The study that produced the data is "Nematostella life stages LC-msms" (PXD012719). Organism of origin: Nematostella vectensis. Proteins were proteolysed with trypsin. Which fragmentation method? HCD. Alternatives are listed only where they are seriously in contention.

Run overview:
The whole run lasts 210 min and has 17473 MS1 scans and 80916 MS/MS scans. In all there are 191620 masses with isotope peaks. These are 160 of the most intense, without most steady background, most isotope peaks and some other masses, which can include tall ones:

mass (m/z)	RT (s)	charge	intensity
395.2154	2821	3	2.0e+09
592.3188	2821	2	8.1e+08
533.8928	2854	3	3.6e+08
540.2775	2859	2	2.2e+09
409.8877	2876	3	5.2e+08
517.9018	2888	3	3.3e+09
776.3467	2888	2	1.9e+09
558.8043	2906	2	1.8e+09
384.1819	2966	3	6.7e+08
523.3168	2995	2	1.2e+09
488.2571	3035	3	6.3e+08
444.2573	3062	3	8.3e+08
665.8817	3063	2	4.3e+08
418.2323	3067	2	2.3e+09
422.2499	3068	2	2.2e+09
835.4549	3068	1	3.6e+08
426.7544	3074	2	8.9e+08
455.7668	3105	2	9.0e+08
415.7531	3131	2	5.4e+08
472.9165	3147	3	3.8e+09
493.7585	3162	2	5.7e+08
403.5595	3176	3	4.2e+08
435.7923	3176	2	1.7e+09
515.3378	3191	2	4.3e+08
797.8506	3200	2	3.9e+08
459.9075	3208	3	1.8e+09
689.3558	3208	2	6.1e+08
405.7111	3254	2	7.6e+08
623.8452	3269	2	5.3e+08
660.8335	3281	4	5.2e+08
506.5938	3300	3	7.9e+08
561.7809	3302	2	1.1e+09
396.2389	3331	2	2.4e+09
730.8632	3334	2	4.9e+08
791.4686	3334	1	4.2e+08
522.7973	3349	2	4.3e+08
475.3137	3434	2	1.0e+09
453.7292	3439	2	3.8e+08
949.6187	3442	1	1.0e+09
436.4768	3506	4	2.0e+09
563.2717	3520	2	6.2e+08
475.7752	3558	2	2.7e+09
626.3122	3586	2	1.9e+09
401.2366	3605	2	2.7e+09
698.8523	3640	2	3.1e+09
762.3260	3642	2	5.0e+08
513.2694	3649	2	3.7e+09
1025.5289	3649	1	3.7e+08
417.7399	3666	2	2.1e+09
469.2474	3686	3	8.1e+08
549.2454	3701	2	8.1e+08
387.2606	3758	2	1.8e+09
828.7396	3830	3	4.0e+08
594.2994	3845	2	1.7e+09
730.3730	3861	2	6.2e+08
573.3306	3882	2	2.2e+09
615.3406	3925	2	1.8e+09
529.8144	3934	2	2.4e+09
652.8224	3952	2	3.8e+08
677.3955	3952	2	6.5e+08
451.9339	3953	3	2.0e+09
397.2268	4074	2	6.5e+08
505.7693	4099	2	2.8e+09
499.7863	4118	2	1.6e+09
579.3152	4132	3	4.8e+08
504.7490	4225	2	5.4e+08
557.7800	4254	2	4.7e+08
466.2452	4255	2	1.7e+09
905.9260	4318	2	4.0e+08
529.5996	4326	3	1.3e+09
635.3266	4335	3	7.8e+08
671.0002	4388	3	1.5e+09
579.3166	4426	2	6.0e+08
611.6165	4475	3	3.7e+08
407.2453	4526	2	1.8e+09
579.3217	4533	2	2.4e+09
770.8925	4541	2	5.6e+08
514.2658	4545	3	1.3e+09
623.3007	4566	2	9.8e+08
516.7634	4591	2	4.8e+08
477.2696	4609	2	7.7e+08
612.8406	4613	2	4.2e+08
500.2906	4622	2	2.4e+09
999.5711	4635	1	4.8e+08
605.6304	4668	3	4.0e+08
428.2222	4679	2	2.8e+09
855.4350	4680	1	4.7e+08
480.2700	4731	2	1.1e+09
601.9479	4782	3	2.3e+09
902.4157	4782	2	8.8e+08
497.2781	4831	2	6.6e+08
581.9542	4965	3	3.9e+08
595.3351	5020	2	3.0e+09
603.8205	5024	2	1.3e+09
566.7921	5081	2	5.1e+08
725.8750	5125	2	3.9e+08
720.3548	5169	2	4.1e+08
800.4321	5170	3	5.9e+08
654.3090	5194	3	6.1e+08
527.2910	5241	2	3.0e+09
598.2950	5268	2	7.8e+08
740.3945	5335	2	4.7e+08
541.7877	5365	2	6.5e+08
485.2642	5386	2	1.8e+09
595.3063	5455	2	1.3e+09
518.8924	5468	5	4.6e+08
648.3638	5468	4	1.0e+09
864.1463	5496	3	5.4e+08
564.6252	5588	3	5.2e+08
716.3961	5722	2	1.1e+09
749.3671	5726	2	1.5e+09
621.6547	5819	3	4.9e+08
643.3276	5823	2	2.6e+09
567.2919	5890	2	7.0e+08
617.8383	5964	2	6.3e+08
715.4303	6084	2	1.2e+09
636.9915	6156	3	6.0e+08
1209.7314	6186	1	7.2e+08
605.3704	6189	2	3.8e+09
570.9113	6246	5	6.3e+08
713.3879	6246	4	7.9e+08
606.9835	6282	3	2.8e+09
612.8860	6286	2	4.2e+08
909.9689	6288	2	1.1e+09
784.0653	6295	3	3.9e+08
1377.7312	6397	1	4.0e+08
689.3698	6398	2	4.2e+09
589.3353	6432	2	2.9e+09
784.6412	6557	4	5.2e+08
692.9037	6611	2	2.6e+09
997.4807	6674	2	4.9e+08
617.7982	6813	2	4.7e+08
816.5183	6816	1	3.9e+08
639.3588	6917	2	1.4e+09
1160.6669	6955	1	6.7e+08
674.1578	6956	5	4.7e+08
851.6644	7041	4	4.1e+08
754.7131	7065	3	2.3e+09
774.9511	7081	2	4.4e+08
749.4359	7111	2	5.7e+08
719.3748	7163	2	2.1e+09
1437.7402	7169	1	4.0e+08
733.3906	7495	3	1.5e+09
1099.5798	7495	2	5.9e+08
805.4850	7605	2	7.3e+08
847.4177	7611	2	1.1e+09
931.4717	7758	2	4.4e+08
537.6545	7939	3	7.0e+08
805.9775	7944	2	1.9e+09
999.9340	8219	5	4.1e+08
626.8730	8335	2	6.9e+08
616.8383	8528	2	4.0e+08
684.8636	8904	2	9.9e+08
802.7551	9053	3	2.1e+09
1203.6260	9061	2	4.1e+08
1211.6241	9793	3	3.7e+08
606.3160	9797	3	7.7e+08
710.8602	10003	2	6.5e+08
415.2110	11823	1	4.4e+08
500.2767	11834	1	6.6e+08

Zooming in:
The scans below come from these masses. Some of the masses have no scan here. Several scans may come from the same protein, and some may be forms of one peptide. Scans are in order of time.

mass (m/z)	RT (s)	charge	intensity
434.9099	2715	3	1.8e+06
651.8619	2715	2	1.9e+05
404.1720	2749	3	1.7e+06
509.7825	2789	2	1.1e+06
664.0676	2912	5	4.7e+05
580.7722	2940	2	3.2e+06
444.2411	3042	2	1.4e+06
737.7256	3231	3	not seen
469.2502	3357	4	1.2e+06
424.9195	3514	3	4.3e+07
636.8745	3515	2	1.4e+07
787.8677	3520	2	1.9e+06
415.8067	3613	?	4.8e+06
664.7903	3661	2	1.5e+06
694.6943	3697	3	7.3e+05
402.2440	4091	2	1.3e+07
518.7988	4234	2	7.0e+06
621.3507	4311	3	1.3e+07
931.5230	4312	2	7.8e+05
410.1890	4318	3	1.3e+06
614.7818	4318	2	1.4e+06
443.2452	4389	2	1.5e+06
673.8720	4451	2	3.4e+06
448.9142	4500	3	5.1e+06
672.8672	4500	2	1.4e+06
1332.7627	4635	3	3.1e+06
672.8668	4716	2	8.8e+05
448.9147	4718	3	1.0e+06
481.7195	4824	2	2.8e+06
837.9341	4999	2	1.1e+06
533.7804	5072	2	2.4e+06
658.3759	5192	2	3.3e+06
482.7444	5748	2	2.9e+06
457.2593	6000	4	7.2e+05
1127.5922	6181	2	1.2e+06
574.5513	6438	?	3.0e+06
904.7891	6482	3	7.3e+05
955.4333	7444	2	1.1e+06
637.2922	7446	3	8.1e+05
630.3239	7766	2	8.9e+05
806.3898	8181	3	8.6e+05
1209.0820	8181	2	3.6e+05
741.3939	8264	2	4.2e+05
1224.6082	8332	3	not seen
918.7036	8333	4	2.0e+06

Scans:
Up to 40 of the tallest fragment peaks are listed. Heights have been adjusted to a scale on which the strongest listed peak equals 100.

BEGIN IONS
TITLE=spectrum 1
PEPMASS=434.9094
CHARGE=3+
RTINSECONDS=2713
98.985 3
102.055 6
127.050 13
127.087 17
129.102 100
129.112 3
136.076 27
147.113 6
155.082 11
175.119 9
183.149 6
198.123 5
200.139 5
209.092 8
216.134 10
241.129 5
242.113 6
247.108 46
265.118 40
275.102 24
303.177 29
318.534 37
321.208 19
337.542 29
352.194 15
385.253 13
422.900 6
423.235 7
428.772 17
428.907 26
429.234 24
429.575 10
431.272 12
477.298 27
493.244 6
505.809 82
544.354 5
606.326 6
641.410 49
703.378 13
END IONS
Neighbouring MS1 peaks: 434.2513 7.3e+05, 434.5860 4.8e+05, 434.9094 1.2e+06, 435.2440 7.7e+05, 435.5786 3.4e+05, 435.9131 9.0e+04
Ions assigned:
* 175.119 = y1
* 303.177 = y3
* 431.272 = y4
* 544.354 = y5
* 641.410 = y6
* 321.208 = y6++
* 385.253 = y7++
* 428.772 = y8++
* 477.298 = y9++
* 318.534 = y9+++
* 505.809 = y10++
* 337.542 = y10+++
* 275.102 = b2-H2O
* 102.055 = a1
* 265.118 = a2
* 428.907 = p-H2O+++
* 429.234 = p-NH3+++
* 127.087 = int(GP-CO)
* 155.082 = int(GP)
* 198.123 = int(SK-H2O)
* 216.134 = int(SK)
* 242.113 = int(GPS)
* 129.112 = immonium R
* 136.076 = immonium Y
Candidate sequences:
1. EYGPSKPLKGAR	firm

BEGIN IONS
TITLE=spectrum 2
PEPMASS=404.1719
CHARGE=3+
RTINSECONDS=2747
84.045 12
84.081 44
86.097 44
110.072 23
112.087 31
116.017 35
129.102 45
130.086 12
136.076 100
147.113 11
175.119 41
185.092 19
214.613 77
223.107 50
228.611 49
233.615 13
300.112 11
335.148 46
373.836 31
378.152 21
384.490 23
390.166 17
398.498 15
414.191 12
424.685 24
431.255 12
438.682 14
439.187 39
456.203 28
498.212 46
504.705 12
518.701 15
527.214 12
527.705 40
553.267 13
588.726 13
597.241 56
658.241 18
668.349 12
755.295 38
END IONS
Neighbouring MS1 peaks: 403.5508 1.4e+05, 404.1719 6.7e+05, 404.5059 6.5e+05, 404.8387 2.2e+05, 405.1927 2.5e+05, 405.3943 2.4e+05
Ions assigned:
* 175.119 = y1
* 335.148 = y2
* 498.212 = y3
* 658.241 = y4
* 755.295 = y5
* 378.152 = y5++
* 456.203 = y6++
* 300.112 = b2
* 228.611 = b3++
* 553.267 = b4
* 438.682 = b6++
* 518.701 = b7++
* 439.187 = b3-NH3
* 116.017 = a1
* 398.498 = p-NH3+++
* 414.191 = int(RPC(+57.02))
* 112.087 = immonium R-NH3
* 136.076 = immonium Y
Candidate sequences:
1. C(+39.99)RRPC(+57.02)YC(+57.02)R	fair

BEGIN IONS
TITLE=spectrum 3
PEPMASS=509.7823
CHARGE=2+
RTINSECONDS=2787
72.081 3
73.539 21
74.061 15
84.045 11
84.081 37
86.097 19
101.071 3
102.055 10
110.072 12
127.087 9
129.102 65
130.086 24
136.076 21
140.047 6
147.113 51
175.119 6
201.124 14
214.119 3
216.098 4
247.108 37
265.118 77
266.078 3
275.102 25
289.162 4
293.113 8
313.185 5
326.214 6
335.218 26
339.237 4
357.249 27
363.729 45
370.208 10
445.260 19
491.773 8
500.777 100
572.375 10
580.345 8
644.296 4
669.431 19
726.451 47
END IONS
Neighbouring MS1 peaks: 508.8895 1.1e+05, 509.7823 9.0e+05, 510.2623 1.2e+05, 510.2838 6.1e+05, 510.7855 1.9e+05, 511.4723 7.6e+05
Relative to scan 1, this peptide measures about 284.16 Da lighter. Moved by the same mass, divided by the ion's charge: scan 1's y4 to 147.113 (y1 here), y6 to 357.249 (y3 here), y9++ to 335.218 (y6++ here), y10++ to 363.729 (y7++ here).
Ions assigned:
* 147.113 = y1
* 357.249 = y3
* 572.375 = y5
* 669.431 = y6
* 335.218 = y6++
* 726.451 = y7
* 363.729 = y7++
* 445.260 = y8++
* 293.113 = b2
* 129.102 = y1-H2O
* 130.086 = y1-NH3
* 339.237 = y3-H2O
* 326.214 = y6-H2O++
* 275.102 = b2-H2O
* 102.055 = a1
* 265.118 = a2
* 500.777 = p-H2O++
* 313.185 = int(PSK)
* 370.208 = int(GPSK)
* 84.045 = immonium E-H2O
* 84.081 = immonium K-NH3
* 86.097 = immonium L/I
* 136.076 = immonium Y
Candidate sequences:
1. EYGPSKPLK	firm

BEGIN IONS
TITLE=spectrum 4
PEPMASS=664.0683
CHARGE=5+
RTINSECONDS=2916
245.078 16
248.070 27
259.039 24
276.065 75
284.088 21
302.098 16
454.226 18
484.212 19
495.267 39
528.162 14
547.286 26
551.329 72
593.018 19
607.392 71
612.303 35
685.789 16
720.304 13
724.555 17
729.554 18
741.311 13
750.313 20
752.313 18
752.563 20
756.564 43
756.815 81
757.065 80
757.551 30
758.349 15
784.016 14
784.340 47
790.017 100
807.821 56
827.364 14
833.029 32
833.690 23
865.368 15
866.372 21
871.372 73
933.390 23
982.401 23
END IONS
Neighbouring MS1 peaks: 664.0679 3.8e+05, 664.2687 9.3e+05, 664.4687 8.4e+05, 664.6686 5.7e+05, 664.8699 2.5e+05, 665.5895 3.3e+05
Ions assigned:
* 484.212 = y8++
* 685.789 = y11++
* 750.313 = y12++
* 807.821 = y13++
* 790.017 = y19+++
* 833.029 = y20+++
* 871.372 = y21+++
* 933.390 = y23+++
* 276.065 = b2
* 741.311 = y12-H2O++
* 248.070 = a2
* 284.088 = int(DGE-H2O)
* 302.098 = int(DGE)
Candidate sequences:
1. DC(+57.02)QDGEDEPLRC(+57.02)NIDEC(+57.02)KDHNGHC(+57.02)SQK	good

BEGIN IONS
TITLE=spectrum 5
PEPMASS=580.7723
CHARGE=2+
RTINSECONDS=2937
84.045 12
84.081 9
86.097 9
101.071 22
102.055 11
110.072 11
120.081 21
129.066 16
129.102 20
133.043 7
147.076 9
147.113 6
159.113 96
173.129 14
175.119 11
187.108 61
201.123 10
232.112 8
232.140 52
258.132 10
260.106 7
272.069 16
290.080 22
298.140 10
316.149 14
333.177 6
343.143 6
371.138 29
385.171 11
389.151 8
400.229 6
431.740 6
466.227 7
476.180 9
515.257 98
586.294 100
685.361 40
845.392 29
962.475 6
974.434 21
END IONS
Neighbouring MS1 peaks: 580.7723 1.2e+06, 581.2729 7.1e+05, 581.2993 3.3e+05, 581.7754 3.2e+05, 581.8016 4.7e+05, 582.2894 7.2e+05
Ions assigned:
* 175.119 = y1
* 232.140 = y2
* 515.257 = y5
* 258.132 = y5++
* 586.294 = y6
* 685.361 = y7
* 845.392 = y8
* 974.434 = y9
* 187.108 = b2
* 316.149 = b3
* 476.180 = b4
* 298.140 = b3-H2O
* 159.113 = a2
* 232.112 = int(C(+57.02)V-CO)
* 260.106 = int(C(+57.02)V)
* 272.069 = int(EC(+57.02)-H2O)
* 290.080 = int(EC(+57.02))
* 371.138 = int(VEC(+57.02)-H2O)
* 389.151 = int(VEC(+57.02))
* 84.045 = immonium E-H2O
* 102.055 = immonium E
* 133.043 = immonium C(cam)
Candidate sequences:
1. SVEC(+57.02)VAPADGR	firm

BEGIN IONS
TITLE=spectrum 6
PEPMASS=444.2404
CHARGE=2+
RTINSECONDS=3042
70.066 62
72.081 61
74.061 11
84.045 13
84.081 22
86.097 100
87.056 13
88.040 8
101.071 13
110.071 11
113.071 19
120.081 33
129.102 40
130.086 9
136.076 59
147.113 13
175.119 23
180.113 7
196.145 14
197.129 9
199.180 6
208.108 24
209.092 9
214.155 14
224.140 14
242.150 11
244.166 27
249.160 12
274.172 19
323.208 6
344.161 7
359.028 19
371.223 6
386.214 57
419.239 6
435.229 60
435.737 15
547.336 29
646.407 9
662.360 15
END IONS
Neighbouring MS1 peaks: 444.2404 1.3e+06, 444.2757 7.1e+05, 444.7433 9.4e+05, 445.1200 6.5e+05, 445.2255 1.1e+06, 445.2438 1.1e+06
Ions assigned:
* 175.119 = y1
* 386.214 = y3
* 662.360 = y5
* 208.108 = b2-H2O
* 209.092 = b2-NH3
* 101.071 = a1
* 435.229 = p-H2O++
* 70.066 = immonium P
* 84.045 = immonium Q-NH3
* 86.097 = immonium L/I
* 87.056 = immonium N
* 136.076 = immonium Y
Candidate sequences:
1. QPYLPNR	fair

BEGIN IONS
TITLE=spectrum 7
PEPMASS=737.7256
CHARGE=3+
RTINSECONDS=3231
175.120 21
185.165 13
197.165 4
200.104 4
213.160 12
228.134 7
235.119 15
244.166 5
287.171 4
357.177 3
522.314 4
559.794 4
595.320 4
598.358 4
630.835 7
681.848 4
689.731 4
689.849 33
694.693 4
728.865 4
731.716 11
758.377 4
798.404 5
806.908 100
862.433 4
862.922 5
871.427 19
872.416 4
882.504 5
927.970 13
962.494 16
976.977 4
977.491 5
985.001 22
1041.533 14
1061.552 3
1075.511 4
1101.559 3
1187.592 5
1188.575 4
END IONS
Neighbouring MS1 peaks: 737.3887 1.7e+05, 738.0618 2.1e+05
Ions assigned:
* 175.120 = y1
* 522.314 = y4
* 1061.552 = y8
* 559.794 = y9++
* 689.849 = y11++
* 758.377 = y12++
* 806.908 = y13++
* 871.427 = y14++
* 927.970 = y15++
* 985.001 = y16++
* 1041.533 = y17++
* 694.693 = y17+++
* 598.358 = b5
* 1101.559 = y9-NH3
* 798.404 = y13-NH3++
* 862.433 = y14-H2O++
* 862.922 = y14-NH3++
* 731.716 = p-NH3+++
* 228.134 = int(LN)
* 235.119 = int(PH)
* 357.177 = int(NLE)
Candidate sequences:
1. KLNLEPHPYGGYYRPLHR at M+1	firm

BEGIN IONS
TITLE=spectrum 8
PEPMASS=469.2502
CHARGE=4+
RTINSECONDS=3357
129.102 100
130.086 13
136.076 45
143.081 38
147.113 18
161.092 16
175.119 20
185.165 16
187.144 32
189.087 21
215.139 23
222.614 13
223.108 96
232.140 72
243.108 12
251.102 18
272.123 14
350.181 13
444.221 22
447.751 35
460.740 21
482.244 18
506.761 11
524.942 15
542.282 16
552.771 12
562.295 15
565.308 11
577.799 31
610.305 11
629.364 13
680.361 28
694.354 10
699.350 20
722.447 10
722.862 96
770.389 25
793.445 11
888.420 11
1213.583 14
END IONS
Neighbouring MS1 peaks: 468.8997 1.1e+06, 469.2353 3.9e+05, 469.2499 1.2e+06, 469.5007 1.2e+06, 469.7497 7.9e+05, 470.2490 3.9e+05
Ions assigned:
* 175.119 = y1
* 232.140 = y2
* 444.221 = y4
* 222.614 = y4++
* 610.305 = y10++
* 722.862 = y12++
* 482.244 = y12+++
* 524.942 = y13+++
* 189.087 = b2
* 161.092 = a2
* 562.295 = int(RYEL)
* 136.076 = immonium Y
Candidate sequences:
1. STIKPQVDRYELPN(+0.98)GR	good

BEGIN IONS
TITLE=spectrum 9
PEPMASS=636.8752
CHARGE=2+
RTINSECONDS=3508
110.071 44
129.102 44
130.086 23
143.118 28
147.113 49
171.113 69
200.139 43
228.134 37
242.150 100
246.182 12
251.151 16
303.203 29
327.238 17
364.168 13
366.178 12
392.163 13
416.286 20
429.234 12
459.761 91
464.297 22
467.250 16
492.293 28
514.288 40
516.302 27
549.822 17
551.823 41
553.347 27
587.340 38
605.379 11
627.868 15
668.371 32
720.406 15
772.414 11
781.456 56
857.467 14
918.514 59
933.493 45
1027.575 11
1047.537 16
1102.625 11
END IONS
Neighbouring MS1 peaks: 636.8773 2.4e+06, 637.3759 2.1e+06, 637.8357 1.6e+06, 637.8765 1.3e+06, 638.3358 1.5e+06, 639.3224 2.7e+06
Ions assigned:
* 147.113 = y1
* 246.182 = y2
* 303.203 = y3
* 416.286 = y4
* 553.347 = y5
* 668.371 = y6
* 781.456 = y7
* 918.514 = y8
* 459.761 = y8++
* 516.302 = y9++
* 1102.625 = y10
* 551.823 = y10++
* 587.340 = y11++
* 171.113 = b2
* 242.150 = b3
* 492.293 = b5
* 605.379 = b6
* 720.406 = b7
* 857.467 = b8
* 429.234 = b8++
* 1027.575 = b10
* 514.288 = b10++
* 129.102 = y1-H2O
* 130.086 = y1-NH3
* 143.118 = a2
* 464.297 = a5
* 627.868 = p-H2O++
* 251.151 = int(LH)
* 366.178 = int(HLD)
* 110.071 = immonium H
Candidate sequences:
1. VAALHLDHLGVK	firm

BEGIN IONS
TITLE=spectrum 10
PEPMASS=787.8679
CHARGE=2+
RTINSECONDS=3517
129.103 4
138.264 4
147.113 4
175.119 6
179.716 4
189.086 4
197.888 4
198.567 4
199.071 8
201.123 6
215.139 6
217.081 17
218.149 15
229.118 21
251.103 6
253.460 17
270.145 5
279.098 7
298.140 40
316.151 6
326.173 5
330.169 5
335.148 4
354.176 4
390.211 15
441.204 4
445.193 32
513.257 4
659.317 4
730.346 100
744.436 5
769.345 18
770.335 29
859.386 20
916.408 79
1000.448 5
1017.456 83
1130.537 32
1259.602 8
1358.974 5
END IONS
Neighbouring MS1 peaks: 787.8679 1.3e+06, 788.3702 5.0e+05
Ions assigned:
* 175.119 = y1
* 390.211 = y4
* 730.346 = y7
* 859.386 = y8
* 916.408 = y9
* 1017.456 = y10
* 1130.537 = y11
* 1259.602 = y12
* 217.081 = b2
* 316.151 = b3
* 445.193 = b4
* 659.317 = b6
* 199.071 = b2-H2O
* 298.140 = b3-H2O
* 189.086 = a2
* 201.123 = int(TV)
* 215.139 = int(LT)
* 229.118 = int(VE)
Candidate sequences:
1. DTVELTGEPNESGAR	firm

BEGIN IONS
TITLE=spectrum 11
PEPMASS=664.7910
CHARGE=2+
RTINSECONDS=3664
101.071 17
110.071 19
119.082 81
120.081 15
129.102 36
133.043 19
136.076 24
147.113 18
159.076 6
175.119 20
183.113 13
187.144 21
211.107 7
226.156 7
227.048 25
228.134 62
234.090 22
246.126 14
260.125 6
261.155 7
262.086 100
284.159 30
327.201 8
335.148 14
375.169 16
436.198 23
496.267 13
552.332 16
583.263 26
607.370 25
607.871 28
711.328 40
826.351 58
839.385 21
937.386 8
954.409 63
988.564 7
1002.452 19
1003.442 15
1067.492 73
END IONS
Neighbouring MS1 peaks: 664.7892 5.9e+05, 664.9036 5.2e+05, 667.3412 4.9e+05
Ions assigned:
* 175.119 = y1
* 335.148 = y2
* 436.198 = y3
* 583.263 = y4
* 711.328 = y5
* 826.351 = y6
* 954.409 = y7
* 1067.492 = y8
* 262.086 = b2
* 375.169 = b3
* 937.386 = y7-NH3
* 234.090 = a2
* 101.071 = immonium Q
* 120.081 = immonium F
* 133.043 = immonium C(cam)
Candidate sequences:
1. TC(+57.02)LQDQFTC(+57.02)R	firm

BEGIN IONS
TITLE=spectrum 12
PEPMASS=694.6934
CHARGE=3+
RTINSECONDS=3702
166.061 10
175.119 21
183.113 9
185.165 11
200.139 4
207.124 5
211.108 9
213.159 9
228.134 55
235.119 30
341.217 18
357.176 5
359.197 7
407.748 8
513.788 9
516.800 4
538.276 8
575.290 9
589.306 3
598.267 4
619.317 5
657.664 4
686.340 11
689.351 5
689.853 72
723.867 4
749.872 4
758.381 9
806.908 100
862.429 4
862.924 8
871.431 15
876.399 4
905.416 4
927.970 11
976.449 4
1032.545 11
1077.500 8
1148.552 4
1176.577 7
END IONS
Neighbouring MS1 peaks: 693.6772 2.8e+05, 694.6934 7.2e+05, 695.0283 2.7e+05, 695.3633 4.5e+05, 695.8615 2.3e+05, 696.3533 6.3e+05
Ions assigned:
* 175.119 = y1
* 689.853 = y11++
* 758.381 = y12++
* 806.908 = y13++
* 871.431 = y14++
* 927.970 = y15++
* 228.134 = b2
* 341.217 = b3
* 749.872 = y12-NH3++
* 862.429 = y14-H2O++
* 862.924 = y14-NH3++
* 211.108 = b2-NH3
* 200.139 = a2
* 207.124 = int(PH-CO)
* 235.119 = int(PH)
* 357.176 = int(NLE)
Candidate sequences:
1. LNLEPHPYGGYYRPLHR	good

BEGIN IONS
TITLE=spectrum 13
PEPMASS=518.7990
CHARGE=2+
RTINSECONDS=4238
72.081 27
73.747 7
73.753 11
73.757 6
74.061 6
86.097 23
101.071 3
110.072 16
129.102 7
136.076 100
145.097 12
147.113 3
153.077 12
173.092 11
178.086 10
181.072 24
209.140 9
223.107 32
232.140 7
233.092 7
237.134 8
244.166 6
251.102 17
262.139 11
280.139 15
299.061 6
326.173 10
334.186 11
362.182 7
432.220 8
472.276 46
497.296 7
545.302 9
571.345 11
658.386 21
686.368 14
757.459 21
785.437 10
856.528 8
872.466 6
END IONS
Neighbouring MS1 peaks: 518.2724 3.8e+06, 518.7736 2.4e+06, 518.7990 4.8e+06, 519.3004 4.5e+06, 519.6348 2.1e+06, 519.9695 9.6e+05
Ions assigned:
* 232.140 = y2
* 432.220 = y4
* 545.302 = y5
* 658.386 = y6
* 757.459 = y7
* 856.528 = y8
* 181.072 = b1
* 280.139 = b2
* 153.077 = a1
* 72.081 = immonium V
* 86.097 = immonium L/I
* 110.072 = immonium H
Candidate sequences:
1. (+43.01)-HVVLLAEGR	good

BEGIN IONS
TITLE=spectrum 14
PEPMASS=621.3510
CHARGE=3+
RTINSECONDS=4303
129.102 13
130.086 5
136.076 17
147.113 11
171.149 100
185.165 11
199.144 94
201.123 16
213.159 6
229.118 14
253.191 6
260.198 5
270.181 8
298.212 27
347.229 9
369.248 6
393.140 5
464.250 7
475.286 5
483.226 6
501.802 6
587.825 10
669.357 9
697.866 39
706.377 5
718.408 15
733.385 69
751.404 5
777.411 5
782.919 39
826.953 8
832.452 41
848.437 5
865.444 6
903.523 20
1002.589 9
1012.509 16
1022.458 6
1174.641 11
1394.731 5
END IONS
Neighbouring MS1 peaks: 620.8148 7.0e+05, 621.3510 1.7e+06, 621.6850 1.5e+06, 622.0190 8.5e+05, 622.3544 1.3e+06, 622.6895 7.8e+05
Ions assigned:
* 147.113 = y1
* 260.198 = y2
* 347.229 = y3
* 475.286 = y4
* 718.408 = y7
* 903.523 = y9
* 1002.589 = y10
* 501.802 = y10++
* 1174.641 = y12
* 587.825 = y12++
* 669.357 = y13++
* 1394.731 = y14
* 697.866 = y14++
* 733.385 = y15++
* 782.919 = y16++
* 832.452 = y17++
* 199.144 = b2
* 298.212 = b3
* 129.102 = y1-H2O
* 130.086 = y1-NH3
* 171.149 = a2
* 201.123 = int(SL)
* 270.181 = int(VVA)
* 369.248 = int(VVVA)
* 393.140 = int(GYGD)
* 136.076 = immonium Y
Candidate sequences:
1. VVVVAGYGDVGKGSVQSLK	firm

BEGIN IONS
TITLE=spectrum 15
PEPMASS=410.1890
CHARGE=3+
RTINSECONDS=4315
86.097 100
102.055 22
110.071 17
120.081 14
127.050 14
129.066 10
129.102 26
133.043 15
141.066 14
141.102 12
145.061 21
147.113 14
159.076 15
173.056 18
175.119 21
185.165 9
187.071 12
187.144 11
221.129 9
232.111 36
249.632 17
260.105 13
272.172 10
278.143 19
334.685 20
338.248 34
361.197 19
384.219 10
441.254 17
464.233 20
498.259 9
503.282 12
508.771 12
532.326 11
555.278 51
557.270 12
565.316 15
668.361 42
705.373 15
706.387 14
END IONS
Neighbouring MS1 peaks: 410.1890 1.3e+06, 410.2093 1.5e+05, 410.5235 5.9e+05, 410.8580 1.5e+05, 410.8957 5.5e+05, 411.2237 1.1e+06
Ions assigned:
* 175.119 = y1
* 361.197 = y2
* 498.259 = y3
* 249.632 = y3++
* 555.278 = y4
* 278.143 = y4++
* 668.361 = y5
* 334.685 = y5++
* 384.219 = y6++
* 464.233 = y7++
* 557.270 = y9++
* 173.056 = b2
* 145.061 = a2
* 159.076 = int(GE-CO)
* 187.071 = int(GE)
* 232.111 = int(C(+57.02)V-CO)
* 260.105 = int(C(+57.02)V)
* 86.097 = immonium L/I
* 102.055 = immonium E
* 110.071 = immonium H
* 133.043 = immonium C(cam)
Candidate sequences:
1. N(+0.98)GEC(+57.02)VLGHWR	firm

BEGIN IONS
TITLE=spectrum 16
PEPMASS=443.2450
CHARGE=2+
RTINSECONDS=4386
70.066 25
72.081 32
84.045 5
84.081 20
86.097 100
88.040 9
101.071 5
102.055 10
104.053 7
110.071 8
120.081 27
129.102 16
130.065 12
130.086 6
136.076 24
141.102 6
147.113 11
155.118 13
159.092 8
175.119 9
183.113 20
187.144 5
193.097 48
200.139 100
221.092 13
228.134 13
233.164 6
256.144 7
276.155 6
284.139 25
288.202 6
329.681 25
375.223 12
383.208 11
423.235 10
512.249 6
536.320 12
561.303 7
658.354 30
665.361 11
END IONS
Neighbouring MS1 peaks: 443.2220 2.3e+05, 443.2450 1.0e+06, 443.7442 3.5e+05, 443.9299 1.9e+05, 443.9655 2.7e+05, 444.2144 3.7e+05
Ions assigned:
* 147.113 = y1
* 276.155 = y2
* 375.223 = y3
* 561.303 = y4
* 658.354 = y5
* 329.681 = y5++
* 228.134 = b2
* 129.102 = y1-H2O
* 130.086 = y1-NH3
* 200.139 = a2
* 256.144 = int(PW-CO)
* 284.139 = int(PW)
* 383.208 = int(PWV)
* 512.249 = int(PWVE)
* 70.066 = immonium P
* 72.081 = immonium V
* 84.045 = immonium E-H2O
* 84.081 = immonium K-NH3
* 86.097 = immonium L/I
* 102.055 = immonium E
* 159.092 = immonium W
Candidate sequences:
1. NLPWVEK	good

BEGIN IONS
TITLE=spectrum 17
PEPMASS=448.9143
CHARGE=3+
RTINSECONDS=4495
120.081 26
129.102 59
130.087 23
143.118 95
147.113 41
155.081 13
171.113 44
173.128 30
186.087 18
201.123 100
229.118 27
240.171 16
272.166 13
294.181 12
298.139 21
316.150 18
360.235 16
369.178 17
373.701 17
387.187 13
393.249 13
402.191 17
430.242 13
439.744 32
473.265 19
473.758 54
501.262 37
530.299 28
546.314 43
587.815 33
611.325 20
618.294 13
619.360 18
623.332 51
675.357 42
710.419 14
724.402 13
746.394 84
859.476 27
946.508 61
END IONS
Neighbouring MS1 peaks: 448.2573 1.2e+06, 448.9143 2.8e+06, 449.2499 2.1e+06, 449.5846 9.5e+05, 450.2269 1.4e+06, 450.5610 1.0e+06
Ions assigned:
* 147.113 = y1
* 360.235 = y3
* 546.314 = y4
* 675.357 = y5
* 746.394 = y6
* 373.701 = y6++
* 859.476 = y7
* 430.242 = y7++
* 946.508 = y8
* 473.758 = y8++
* 530.299 = y9++
* 587.815 = y10++
* 623.332 = y11++
* 171.113 = b2
* 129.102 = y1-H2O
* 130.087 = y1-NH3
* 143.118 = a2
* 173.128 = int(IS-CO)
* 201.123 = int(IS)
* 229.118 = int(DI)
* 298.139 = int(DIS-H2O)
* 316.150 = int(DIS)
* 387.187 = int(ADIS)
Candidate sequences:
1. VADISLAEWGRK	firm

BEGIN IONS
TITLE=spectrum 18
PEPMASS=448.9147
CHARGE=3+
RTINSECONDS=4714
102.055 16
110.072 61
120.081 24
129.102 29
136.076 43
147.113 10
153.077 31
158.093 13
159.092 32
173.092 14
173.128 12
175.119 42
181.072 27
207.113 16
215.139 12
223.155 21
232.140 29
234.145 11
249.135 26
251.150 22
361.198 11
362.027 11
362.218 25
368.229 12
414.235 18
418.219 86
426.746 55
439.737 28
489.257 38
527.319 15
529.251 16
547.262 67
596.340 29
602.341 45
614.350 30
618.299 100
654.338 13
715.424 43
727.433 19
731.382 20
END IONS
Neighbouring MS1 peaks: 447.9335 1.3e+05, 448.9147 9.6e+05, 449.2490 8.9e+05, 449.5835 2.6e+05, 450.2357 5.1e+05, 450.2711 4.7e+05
Ions assigned:
* 175.119 = y1
* 232.140 = y2
* 418.219 = y3
* 547.262 = y4
* 618.299 = y5
* 731.382 = y6
* 414.235 = b4
* 527.319 = b5
* 614.350 = b6
* 727.433 = b7
* 158.093 = y1-NH3
* 529.251 = y4-H2O
* 596.340 = b6-H2O
* 102.055 = immonium E
* 159.092 = immonium W
Candidate sequences:
1. KVADISLAEWGR	firm

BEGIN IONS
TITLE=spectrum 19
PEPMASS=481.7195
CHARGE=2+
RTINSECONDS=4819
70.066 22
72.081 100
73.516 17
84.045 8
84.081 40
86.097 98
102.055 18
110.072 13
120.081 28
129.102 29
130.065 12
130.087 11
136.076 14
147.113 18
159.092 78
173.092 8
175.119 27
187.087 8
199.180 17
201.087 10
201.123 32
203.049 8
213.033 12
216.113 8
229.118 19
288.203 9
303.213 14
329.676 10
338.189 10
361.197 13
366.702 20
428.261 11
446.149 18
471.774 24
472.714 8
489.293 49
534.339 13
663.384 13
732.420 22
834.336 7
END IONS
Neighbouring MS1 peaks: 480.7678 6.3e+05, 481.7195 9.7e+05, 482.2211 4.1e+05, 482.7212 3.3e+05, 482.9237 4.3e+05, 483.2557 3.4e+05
Ions assigned:
* 147.113 = y1
* 303.213 = y2
* 489.293 = y3
* 338.189 = y4++
* 366.702 = y5++
* 129.102 = y1-H2O
* 130.087 = y1-NH3
* 329.676 = y4-NH3++
* 213.033 = b2-H2O
* 203.049 = a2
* 472.714 = p-H2O++
* 84.081 = immonium K-NH3
* 159.092 = immonium W
Candidate sequences:
1. C(+39.99)SGWWRK	fair

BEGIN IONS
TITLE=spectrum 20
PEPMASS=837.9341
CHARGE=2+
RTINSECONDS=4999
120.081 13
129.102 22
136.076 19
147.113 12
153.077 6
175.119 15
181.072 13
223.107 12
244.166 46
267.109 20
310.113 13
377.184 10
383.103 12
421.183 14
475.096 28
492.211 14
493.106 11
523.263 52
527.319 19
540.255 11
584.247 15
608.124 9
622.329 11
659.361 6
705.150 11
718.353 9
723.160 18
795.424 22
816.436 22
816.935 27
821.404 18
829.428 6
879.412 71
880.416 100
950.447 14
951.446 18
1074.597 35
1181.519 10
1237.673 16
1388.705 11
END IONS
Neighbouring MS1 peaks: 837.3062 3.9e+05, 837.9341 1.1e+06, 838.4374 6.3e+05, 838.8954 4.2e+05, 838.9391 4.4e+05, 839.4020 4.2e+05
Ions assigned:
* 147.113 = y1
* 244.166 = y2
* 1074.597 = y9
* 1237.673 = y10
* 181.072 = b1
* 310.113 = b2
* 129.102 = y1-H2O
* 421.183 = b3-NH3
* 584.247 = b4-NH3
* 153.077 = a1
* 829.428 = p-NH3++
* 377.184 = int(NVY)
* 718.353 = int(PLNVYM)
* 136.076 = immonium Y
Candidate sequences:
1. (+43.01)-HEKYPLNVYMLPK	good

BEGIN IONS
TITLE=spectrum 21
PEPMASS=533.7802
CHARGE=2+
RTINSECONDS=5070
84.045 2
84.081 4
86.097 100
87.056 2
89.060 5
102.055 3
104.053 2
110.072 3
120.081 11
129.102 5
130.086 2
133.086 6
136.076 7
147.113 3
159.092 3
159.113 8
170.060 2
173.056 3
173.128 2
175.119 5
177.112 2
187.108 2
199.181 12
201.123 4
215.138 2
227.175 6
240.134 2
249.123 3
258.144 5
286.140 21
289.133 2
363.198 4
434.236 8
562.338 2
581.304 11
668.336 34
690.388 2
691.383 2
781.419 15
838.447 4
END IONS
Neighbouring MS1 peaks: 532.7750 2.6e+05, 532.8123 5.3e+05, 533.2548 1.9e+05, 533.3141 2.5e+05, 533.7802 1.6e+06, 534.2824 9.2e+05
Ions assigned:
* 175.119 = y1
* 363.198 = y3
* 434.236 = y4
* 581.304 = y5
* 668.336 = y6
* 781.419 = y7
* 173.056 = b2
* 286.140 = b3
* 258.144 = a3
* 173.128 = int(LS-CO)
* 199.181 = int(IL-CO)
* 201.123 = int(LS)
* 227.175 = int(IL)
* 86.097 = immonium L/I
* 120.081 = immonium F
Candidate sequences:
1. GDILSFASTR	firm

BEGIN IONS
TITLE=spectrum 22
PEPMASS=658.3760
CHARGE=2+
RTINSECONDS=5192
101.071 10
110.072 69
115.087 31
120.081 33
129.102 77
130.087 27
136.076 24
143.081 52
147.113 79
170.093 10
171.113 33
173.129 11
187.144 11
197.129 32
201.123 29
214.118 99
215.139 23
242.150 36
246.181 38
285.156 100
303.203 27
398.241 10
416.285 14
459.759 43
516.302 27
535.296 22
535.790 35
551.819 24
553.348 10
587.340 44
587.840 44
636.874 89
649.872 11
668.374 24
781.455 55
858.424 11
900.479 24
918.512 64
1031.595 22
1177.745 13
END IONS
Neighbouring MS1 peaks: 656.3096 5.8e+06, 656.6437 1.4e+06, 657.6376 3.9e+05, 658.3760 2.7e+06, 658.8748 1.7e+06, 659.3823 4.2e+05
Relative to scan 9, this peptide measures about 43.00 Da heavier. Shared peaks include scan 9's y5, y6, y7, y8, y8++, y9++, y10++ and y11++. Shifted by that mass, divided by the ion's charge: scan 9's b2 to 214.118, b3 to 285.156, b5 to 535.296, b8 to 900.479, b10++ to 535.790.
Ions assigned:
* 147.113 = y1
* 246.181 = y2
* 303.203 = y3
* 416.285 = y4
* 553.348 = y5
* 668.374 = y6
* 781.455 = y7
* 918.512 = y8
* 459.759 = y8++
* 1031.595 = y9
* 516.302 = y9++
* 551.819 = y10++
* 587.340 = y11++
* 143.081 = b1
* 214.118 = b2
* 285.156 = b3
* 398.241 = b4
* 535.296 = b5
* 900.479 = b8
* 535.790 = b10++
* 129.102 = y1-H2O
* 130.087 = y1-NH3
* 115.087 = a1
* 649.872 = p-NH3++
* 171.113 = int(LG)
* 110.072 = immonium H
* 587.840 = y11++ isotope
Candidate sequences:
1. (+43.01)-VAALHLDHLGVK	good

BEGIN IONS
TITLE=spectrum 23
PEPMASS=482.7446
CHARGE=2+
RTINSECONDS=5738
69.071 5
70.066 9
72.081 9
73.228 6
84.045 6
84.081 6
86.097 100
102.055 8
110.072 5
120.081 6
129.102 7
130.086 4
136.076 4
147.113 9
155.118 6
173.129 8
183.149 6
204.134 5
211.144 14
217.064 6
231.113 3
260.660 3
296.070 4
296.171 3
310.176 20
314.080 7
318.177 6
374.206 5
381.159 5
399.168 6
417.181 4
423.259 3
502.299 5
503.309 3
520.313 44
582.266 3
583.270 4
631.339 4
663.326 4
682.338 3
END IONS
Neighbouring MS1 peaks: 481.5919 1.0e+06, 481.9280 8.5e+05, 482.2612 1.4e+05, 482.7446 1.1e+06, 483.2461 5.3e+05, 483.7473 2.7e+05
Ions assigned:
* 147.113 = y1
* 310.176 = y2
* 423.259 = y3
* 520.313 = y4
* 260.660 = y4++
* 129.102 = y1-H2O
* 130.086 = y1-NH3
* 502.299 = y4-H2O
* 314.080 = b3-H2O
* 217.064 = a2
* 183.149 = int(IP-CO)
* 211.144 = int(IP)
* 374.206 = int(PLY)
* 70.066 = immonium P
* 84.081 = immonium K-NH3
* 86.097 = immonium L/I
* 136.076 = immonium Y
Candidate sequences:
1. C(+39.99)TSIPLYK	fair

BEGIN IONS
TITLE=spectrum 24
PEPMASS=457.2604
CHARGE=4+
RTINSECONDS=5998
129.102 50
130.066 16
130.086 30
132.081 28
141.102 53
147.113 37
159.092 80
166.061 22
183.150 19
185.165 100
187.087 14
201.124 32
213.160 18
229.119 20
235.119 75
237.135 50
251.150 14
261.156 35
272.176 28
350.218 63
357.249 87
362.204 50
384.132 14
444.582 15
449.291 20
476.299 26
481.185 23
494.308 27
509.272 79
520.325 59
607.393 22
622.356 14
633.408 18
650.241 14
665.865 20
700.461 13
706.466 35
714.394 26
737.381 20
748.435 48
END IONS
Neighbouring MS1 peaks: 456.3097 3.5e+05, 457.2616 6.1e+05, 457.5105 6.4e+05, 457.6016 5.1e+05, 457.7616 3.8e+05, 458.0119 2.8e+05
Ions assigned:
* 147.113 = y1
* 357.249 = y3
* 494.308 = y4
* 607.393 = y5
* 706.466 = y6
* 665.865 = y11++
* 714.394 = y12++
* 213.160 = b2
* 129.102 = y1-H2O
* 130.086 = y1-NH3
* 476.299 = y4-H2O
* 185.165 = a2
* 350.218 = int(VLH)
* 384.132 = int(HMD)
* 481.185 = int(PHMD)
* 159.092 = immonium W
Candidate sequences:
1. VLWPHMDIQVLHPLK	firm

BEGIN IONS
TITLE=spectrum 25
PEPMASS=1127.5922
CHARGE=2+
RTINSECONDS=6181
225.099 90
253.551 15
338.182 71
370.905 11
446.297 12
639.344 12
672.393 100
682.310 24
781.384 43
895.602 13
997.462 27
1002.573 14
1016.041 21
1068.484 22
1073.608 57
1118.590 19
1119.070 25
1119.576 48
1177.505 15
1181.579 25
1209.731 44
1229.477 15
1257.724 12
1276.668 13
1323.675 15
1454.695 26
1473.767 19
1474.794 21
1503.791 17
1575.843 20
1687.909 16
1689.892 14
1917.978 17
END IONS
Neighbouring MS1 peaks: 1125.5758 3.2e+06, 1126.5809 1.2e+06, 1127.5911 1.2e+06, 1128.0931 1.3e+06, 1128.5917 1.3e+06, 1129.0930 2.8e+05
Ions assigned:
* 446.297 = y4
* 672.393 = y6
* 1002.573 = y9
* 1073.608 = y10
* 1257.724 = y12
* 1687.909 = y16
* 225.099 = b2
* 338.182 = b3
* 682.310 = b6
* 781.384 = b7
* 997.462 = b9
* 1068.484 = b10
* 1181.579 = b11
* 1323.675 = b13
* 1454.695 = b14
* 1118.590 = p-H2O++
* 1119.070 = p-NH3++
* 1119.576 = p-NH3++ isotope
Candidate sequences:
1. SHLTQDVTDAIAAMKPESVLK	firm

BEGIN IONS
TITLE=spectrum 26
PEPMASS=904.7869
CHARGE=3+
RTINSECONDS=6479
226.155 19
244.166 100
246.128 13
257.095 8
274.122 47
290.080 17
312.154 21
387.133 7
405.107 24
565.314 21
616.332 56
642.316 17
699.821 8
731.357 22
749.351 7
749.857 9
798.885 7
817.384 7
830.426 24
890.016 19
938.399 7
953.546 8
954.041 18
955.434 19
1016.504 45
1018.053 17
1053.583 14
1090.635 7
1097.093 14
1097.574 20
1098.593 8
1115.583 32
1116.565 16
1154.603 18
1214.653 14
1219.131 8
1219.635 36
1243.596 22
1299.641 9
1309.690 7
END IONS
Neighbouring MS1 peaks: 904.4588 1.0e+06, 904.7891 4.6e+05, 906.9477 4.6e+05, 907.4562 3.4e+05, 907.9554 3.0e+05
Ions assigned:
* 616.332 = y6
* 731.357 = y7
* 830.426 = y8
* 1016.504 = y9
* 1115.583 = y10
* 1214.653 = y11
* 387.133 = b3
* 955.434 = b8
* 642.316 = b11++
* 699.821 = b12++
* 749.351 = b13++
* 798.885 = b14++
* 1097.574 = y10-H2O
* 1097.093 = y20-H2O++
* 1154.603 = y21-NH3++
* 1219.131 = y22-NH3++
* 938.399 = b8-NH3
* 312.154 = int(VDP)
* 749.857 = b13++ isotope
* 1219.635 = y22-NH3++ isotope
Candidate sequences:
1. C(+57.02)PENLNNIKAEDVVVWVDPVDGTK at M+1	good

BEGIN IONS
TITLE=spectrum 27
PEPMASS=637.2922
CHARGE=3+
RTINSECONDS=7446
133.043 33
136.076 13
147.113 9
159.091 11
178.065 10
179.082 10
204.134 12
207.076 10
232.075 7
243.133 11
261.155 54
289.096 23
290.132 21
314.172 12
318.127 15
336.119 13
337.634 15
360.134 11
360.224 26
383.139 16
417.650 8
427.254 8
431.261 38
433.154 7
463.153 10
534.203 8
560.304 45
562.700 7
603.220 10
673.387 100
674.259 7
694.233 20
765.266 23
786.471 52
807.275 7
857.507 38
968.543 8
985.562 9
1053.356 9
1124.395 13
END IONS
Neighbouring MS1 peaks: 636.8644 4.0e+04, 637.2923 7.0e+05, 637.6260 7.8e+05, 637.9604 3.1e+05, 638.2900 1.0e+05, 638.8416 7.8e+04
Ions assigned:
* 147.113 = y1
* 204.134 = y2
* 261.155 = y3
* 360.224 = y4
* 431.261 = y5
* 560.304 = y6
* 673.387 = y7
* 786.471 = y8
* 857.507 = y9
* 985.562 = y10
* 318.127 = b2
* 433.154 = b3
* 534.203 = b4
* 694.233 = b5
* 765.266 = b6
* 1053.356 = b8
* 1124.395 = b9
* 968.543 = y10-NH3
* 290.132 = a2
* 232.075 = int(C(+57.02)A)
* 243.133 = int(LE)
* 289.096 = int(C(+57.02)Q)
* 314.172 = int(LEA)
* 360.134 = int(AC(+57.02)Q)
* 427.254 = int(AILE)
* 133.043 = immonium C(cam)
* 159.091 = immonium W
Candidate sequences:
1. MWDTC(+57.02)AC(+57.02)QAILEAVGGK	firm

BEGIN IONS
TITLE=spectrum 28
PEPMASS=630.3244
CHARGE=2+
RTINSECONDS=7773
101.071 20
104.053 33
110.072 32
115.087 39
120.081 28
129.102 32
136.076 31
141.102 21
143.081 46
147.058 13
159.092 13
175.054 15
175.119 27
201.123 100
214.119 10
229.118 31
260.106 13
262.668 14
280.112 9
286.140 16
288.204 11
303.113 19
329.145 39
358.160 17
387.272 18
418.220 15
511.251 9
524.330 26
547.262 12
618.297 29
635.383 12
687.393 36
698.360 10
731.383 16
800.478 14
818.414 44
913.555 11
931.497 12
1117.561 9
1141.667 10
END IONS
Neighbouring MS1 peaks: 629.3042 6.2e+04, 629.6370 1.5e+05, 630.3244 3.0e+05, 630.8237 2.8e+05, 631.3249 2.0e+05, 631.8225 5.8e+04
Against scan 18, this peptide measures about 85.09 Da lighter. Shared peaks include that scan's y1, y3, y4, y5 and y6. Moved by the same mass: scan 18's b4 to 329.145 (b3 here).
Ions assigned:
* 175.119 = y1
* 418.220 = y3
* 547.262 = y4
* 618.297 = y5
* 731.383 = y6
* 818.414 = y7
* 931.497 = y8
* 1117.561 = y10
* 143.081 = b1
* 214.119 = b2
* 329.145 = b3
* 511.251 = b5-H2O
* 115.087 = a1
* 159.092 = immonium W
Candidate sequences:
1. (+43.01)-VADISLAEWGR	good

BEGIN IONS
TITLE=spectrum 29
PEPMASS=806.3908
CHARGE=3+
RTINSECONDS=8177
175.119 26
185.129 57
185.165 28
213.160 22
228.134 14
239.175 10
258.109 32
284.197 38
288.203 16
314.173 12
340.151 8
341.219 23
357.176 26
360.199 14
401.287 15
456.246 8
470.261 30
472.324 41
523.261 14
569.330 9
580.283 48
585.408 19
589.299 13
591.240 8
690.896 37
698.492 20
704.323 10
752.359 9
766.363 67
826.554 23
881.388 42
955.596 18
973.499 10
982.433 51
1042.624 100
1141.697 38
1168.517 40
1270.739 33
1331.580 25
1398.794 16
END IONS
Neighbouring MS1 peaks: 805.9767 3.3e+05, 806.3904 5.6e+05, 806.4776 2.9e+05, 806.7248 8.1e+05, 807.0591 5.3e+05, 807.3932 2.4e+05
Ions assigned:
* 175.119 = y1
* 360.199 = y3
* 523.261 = y4
* 580.283 = y5
* 766.363 = y6
* 881.388 = y7
* 982.433 = y8
* 1168.517 = y9
* 1331.580 = y10
* 185.129 = b2
* 284.197 = b3
* 973.499 = b10
* 314.173 = int(VVD)
* 589.299 = int(PSAGYL)
Candidate sequences:
1. AIVVDPSAGYLYWTDWGYNAR	firm
Apparently also in the isolation window: IVQEVSEQLIALLR (2+, m/z 805.98): b2 213.160, y2 288.203, b3 341.219, y3 401.287, b4 470.261, y4 472.324, b5 569.330, y5 585.408, y6 698.492, y7 826.554, y8 955.596, y9 1042.624, y10 1141.697, y11 1270.739, y12 1398.794

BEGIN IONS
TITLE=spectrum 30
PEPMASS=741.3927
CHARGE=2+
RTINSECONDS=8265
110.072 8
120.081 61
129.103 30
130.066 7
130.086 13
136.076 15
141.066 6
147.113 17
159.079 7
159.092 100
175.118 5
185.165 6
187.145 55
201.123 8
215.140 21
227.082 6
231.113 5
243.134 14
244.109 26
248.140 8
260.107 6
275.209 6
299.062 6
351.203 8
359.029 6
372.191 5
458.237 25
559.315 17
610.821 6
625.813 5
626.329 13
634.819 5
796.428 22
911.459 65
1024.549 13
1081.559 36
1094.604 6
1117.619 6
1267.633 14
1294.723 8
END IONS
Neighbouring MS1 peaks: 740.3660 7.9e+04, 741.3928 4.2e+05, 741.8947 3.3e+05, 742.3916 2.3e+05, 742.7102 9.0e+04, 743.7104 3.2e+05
Ions assigned:
* 147.113 = y1
* 351.203 = y3
* 626.329 = y6
* 796.428 = y8
* 911.459 = y9
* 1024.549 = y10
* 1081.559 = y11
* 1267.633 = y12
* 215.140 = b2
* 458.237 = b4
* 129.103 = y1-H2O
* 130.086 = y1-NH3
* 625.813 = y12-NH3++
* 187.145 = a2
* 244.109 = int(WG)
* 120.081 = immonium F
* 159.092 = immonium W
Candidate sequences:
1. TLWGIN(+0.98)GLGAFGFK	firm

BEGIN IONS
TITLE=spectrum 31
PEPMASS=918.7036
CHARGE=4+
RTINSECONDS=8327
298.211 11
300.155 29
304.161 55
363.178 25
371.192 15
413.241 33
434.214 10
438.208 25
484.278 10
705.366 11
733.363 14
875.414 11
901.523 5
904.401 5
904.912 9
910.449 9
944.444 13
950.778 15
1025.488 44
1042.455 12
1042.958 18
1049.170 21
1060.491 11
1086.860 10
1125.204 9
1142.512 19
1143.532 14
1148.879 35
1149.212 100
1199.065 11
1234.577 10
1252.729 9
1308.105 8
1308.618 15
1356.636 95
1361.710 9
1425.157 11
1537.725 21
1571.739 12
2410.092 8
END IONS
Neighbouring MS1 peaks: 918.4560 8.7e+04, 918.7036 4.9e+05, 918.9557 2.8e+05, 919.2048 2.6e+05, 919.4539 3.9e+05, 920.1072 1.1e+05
Ions assigned:
* 304.161 = y2
* 875.414 = y6
* 438.208 = y6++
* 904.401 = y13++
* 1042.455 = y15++
* 1142.512 = y17++
* 1199.065 = y18++
* 1234.577 = y19++
* 1308.105 = y20++
* 1356.636 = y21++
* 1425.157 = y22++
* 1537.725 = y24++
* 1025.488 = y24+++
* 1049.170 = y25+++
* 1086.860 = y26+++
* 1125.204 = y27+++
* 1148.879 = y28+++
* 298.211 = b3
* 413.241 = b4
* 300.155 = int(IAD)
* 363.178 = int(PQH)
* 371.192 = int(ADIA)
* 434.214 = int(APQH)
* 1042.958 = y15++ isotope
* 1149.212 = y28+++ isotope
* 1308.618 = y20++ isotope
Candidate sequences:
1. LIADIAPQHPFAITVFENYLYYTDWNRDER at M+1	good

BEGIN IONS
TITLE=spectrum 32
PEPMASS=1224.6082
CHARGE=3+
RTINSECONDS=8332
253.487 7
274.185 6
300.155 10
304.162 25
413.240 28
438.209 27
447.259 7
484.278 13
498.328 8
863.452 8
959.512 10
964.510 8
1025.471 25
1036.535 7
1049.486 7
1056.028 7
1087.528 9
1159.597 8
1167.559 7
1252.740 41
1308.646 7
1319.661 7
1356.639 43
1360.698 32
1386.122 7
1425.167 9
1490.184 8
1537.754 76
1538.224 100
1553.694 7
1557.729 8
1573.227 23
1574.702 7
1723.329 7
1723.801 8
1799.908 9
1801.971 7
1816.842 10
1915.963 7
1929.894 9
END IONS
Ions assigned:
* 304.162 = y2
* 438.209 = y6++
* 1356.639 = y21++
* 1425.167 = y22++
* 413.240 = b4
* 300.155 = int(IAD)
Candidate sequences:
1. LIADIAPQHPFAITVFENYLYYTDWNRDER at M+1	tentative

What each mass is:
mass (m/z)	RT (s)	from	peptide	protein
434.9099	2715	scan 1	EYGPSKPLKGAR	Adenosylhomocysteinase (A7RME1)
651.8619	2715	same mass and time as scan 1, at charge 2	EYGPSKPLKGAR	Adenosylhomocysteinase (A7RME1)
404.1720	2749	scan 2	C(+39.99)RRPC(+57.02)YC(+57.02)R (uncertain)	Uncharacterized protein (A7SIQ2), if the peptide is right
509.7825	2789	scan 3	EYGPSKPLK	Adenosylhomocysteinase (A7RME1)
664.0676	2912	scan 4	DC(+57.02)QDGEDEPLRC(+57.02)NIDEC(+57.02)KDHNGHC(+57.02)SQK	EGF-like domain-containing protein (A7RXU8)
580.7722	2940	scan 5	SVEC(+57.02)VAPADGR	DUF985 domain-containing protein (A7SQ90)
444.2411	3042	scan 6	QPYLPNR (uncertain)	EGF-like domain-containing protein (A7RXU8), if the peptide is right
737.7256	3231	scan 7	KLNLEPHPYGGYYRPLHR at M+1	DUF985 domain-containing protein (A7SQ90)
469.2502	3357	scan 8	STIKPQVDRYELPN(+0.98)GR	Adenosylhomocysteinase (A7RME1)
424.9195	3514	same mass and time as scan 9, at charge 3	VAALHLDHLGVK	Adenosylhomocysteinase (A7RME1)
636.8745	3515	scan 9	VAALHLDHLGVK	Adenosylhomocysteinase (A7RME1)
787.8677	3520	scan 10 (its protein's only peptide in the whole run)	DTVELTGEPNESGAR	nvwntless (rests on one peptide)
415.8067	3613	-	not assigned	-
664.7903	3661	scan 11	TC(+57.02)LQDQFTC(+57.02)R	EGF-like domain-containing protein (A7RXU8)
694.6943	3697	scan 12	LNLEPHPYGGYYRPLHR	DUF985 domain-containing protein (A7SQ90)
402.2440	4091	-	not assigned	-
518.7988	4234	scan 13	(+43.01)-HVVLLAEGR	Adenosylhomocysteinase (A7RME1)
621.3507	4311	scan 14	VVVVAGYGDVGKGSVQSLK	Adenosylhomocysteinase (A7RME1)
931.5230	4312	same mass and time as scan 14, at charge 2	VVVVAGYGDVGKGSVQSLK	Adenosylhomocysteinase (A7RME1)
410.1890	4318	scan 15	N(+0.98)GEC(+57.02)VLGHWR	EGF-like domain-containing protein (A7RXU8)
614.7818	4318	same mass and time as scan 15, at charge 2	N(+0.98)GEC(+57.02)VLGHWR	EGF-like domain-containing protein (A7RXU8)
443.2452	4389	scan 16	NLPWVEK	Activator 1 subunit 5 (A7S523)
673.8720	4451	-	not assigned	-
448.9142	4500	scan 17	VADISLAEWGRK	Adenosylhomocysteinase (A7RME1)
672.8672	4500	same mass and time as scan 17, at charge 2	VADISLAEWGRK	Adenosylhomocysteinase (A7RME1)
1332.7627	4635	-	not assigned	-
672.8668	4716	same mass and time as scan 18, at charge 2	KVADISLAEWGR	Adenosylhomocysteinase (A7RME1)
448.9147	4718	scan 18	KVADISLAEWGR	Adenosylhomocysteinase (A7RME1)
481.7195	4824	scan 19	C(+39.99)SGWWRK (uncertain)	Uncharacterized protein (A7SIQ2), if the peptide is right
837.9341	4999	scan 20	(+43.01)-HEKYPLNVYMLPK	Adenosylhomocysteinase (A7RME1)
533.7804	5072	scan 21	GDILSFASTR	Activator 1 subunit 5 (A7S523)
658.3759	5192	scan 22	(+43.01)-VAALHLDHLGVK	Adenosylhomocysteinase (A7RME1)
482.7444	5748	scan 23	C(+39.99)TSIPLYK (uncertain)	Uncharacterized protein (A7SIQ2), if the peptide is right
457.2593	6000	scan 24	VLWPHMDIQVLHPLK	EGF-like domain-containing protein (A7RXU8)
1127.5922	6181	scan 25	SHLTQDVTDAIAAMKPESVLK	3'(2'),5'-bisphosphate nucleotidase 1 (A7SDS6)
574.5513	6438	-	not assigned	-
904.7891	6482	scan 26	C(+57.02)PENLNNIKAEDVVVWVDPVDGTK at M+1	3'(2'),5'-bisphosphate nucleotidase 1 (A7SDS6)
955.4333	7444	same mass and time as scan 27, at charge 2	MWDTC(+57.02)AC(+57.02)QAILEAVGGK	3'(2'),5'-bisphosphate nucleotidase 1 (A7SDS6)
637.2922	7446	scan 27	MWDTC(+57.02)AC(+57.02)QAILEAVGGK	3'(2'),5'-bisphosphate nucleotidase 1 (A7SDS6)
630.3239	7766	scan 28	(+43.01)-VADISLAEWGR	Adenosylhomocysteinase (A7RME1)
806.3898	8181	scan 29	AIVVDPSAGYLYWTDWGYNAR	EGF-like domain-containing protein (A7RXU8)
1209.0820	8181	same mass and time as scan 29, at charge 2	AIVVDPSAGYLYWTDWGYNAR	EGF-like domain-containing protein (A7RXU8)
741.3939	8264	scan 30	TLWGIN(+0.98)GLGAFGFK	3'(2'),5'-bisphosphate nucleotidase 1 (A7SDS6)
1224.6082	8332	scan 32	LIADIAPQHPFAITVFENYLYYTDWNRDER at M+1 (uncertain)	EGF-like domain-containing protein (A7RXU8), if the peptide is right
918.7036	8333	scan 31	LIADIAPQHPFAITVFENYLYYTDWNRDER at M+1	EGF-like domain-containing protein (A7RXU8)

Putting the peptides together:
- Scans 1, 3, 8, 9, 13, 14, 17, 18, 20, 22 and 28: 10 peptides of Adenosylhomocysteinase (NEMVEDRAFT_v1g234207, A7RME1). These scans cover residues 10-22, 40-51, 218-236, 321-345, 378-390 and 396-407 of its 434 residues.
- Scans 4, 11, 15, 24, 29 and 31: 6 peptides of EGF-like domain-containing protein (NEMVEDRAFT_v1g60176, A7RXU8). These scans cover residues 39-48, 216-225, 311-337, 526-546, 604-633 and 652-666 of its 711 residues. Scans 6 and 32 may belong here too.
- Scans 5, 7 and 12: 3 peptides of DUF985 domain-containing protein (NEMVEDRAFT_v1g192342, A7SQ90). These scans cover residues 12-40 of its 181 residues.
- Scans 16 and 21: 2 peptides of Activator 1 subunit 5 (NEMVEDRAFT_v1g166542, A7S523). These scans cover residues 10-16 and 94-103 of its 329 residues.
- Scans 25, 26, 27 and 30: 4 peptides of 3'(2'),5'-bisphosphate nucleotidase 1 (NEMVEDRAFT_v1g210710, A7SDS6). These scans cover residues 105-128, 174-187, 203-223 and 251-267 of its 319 residues.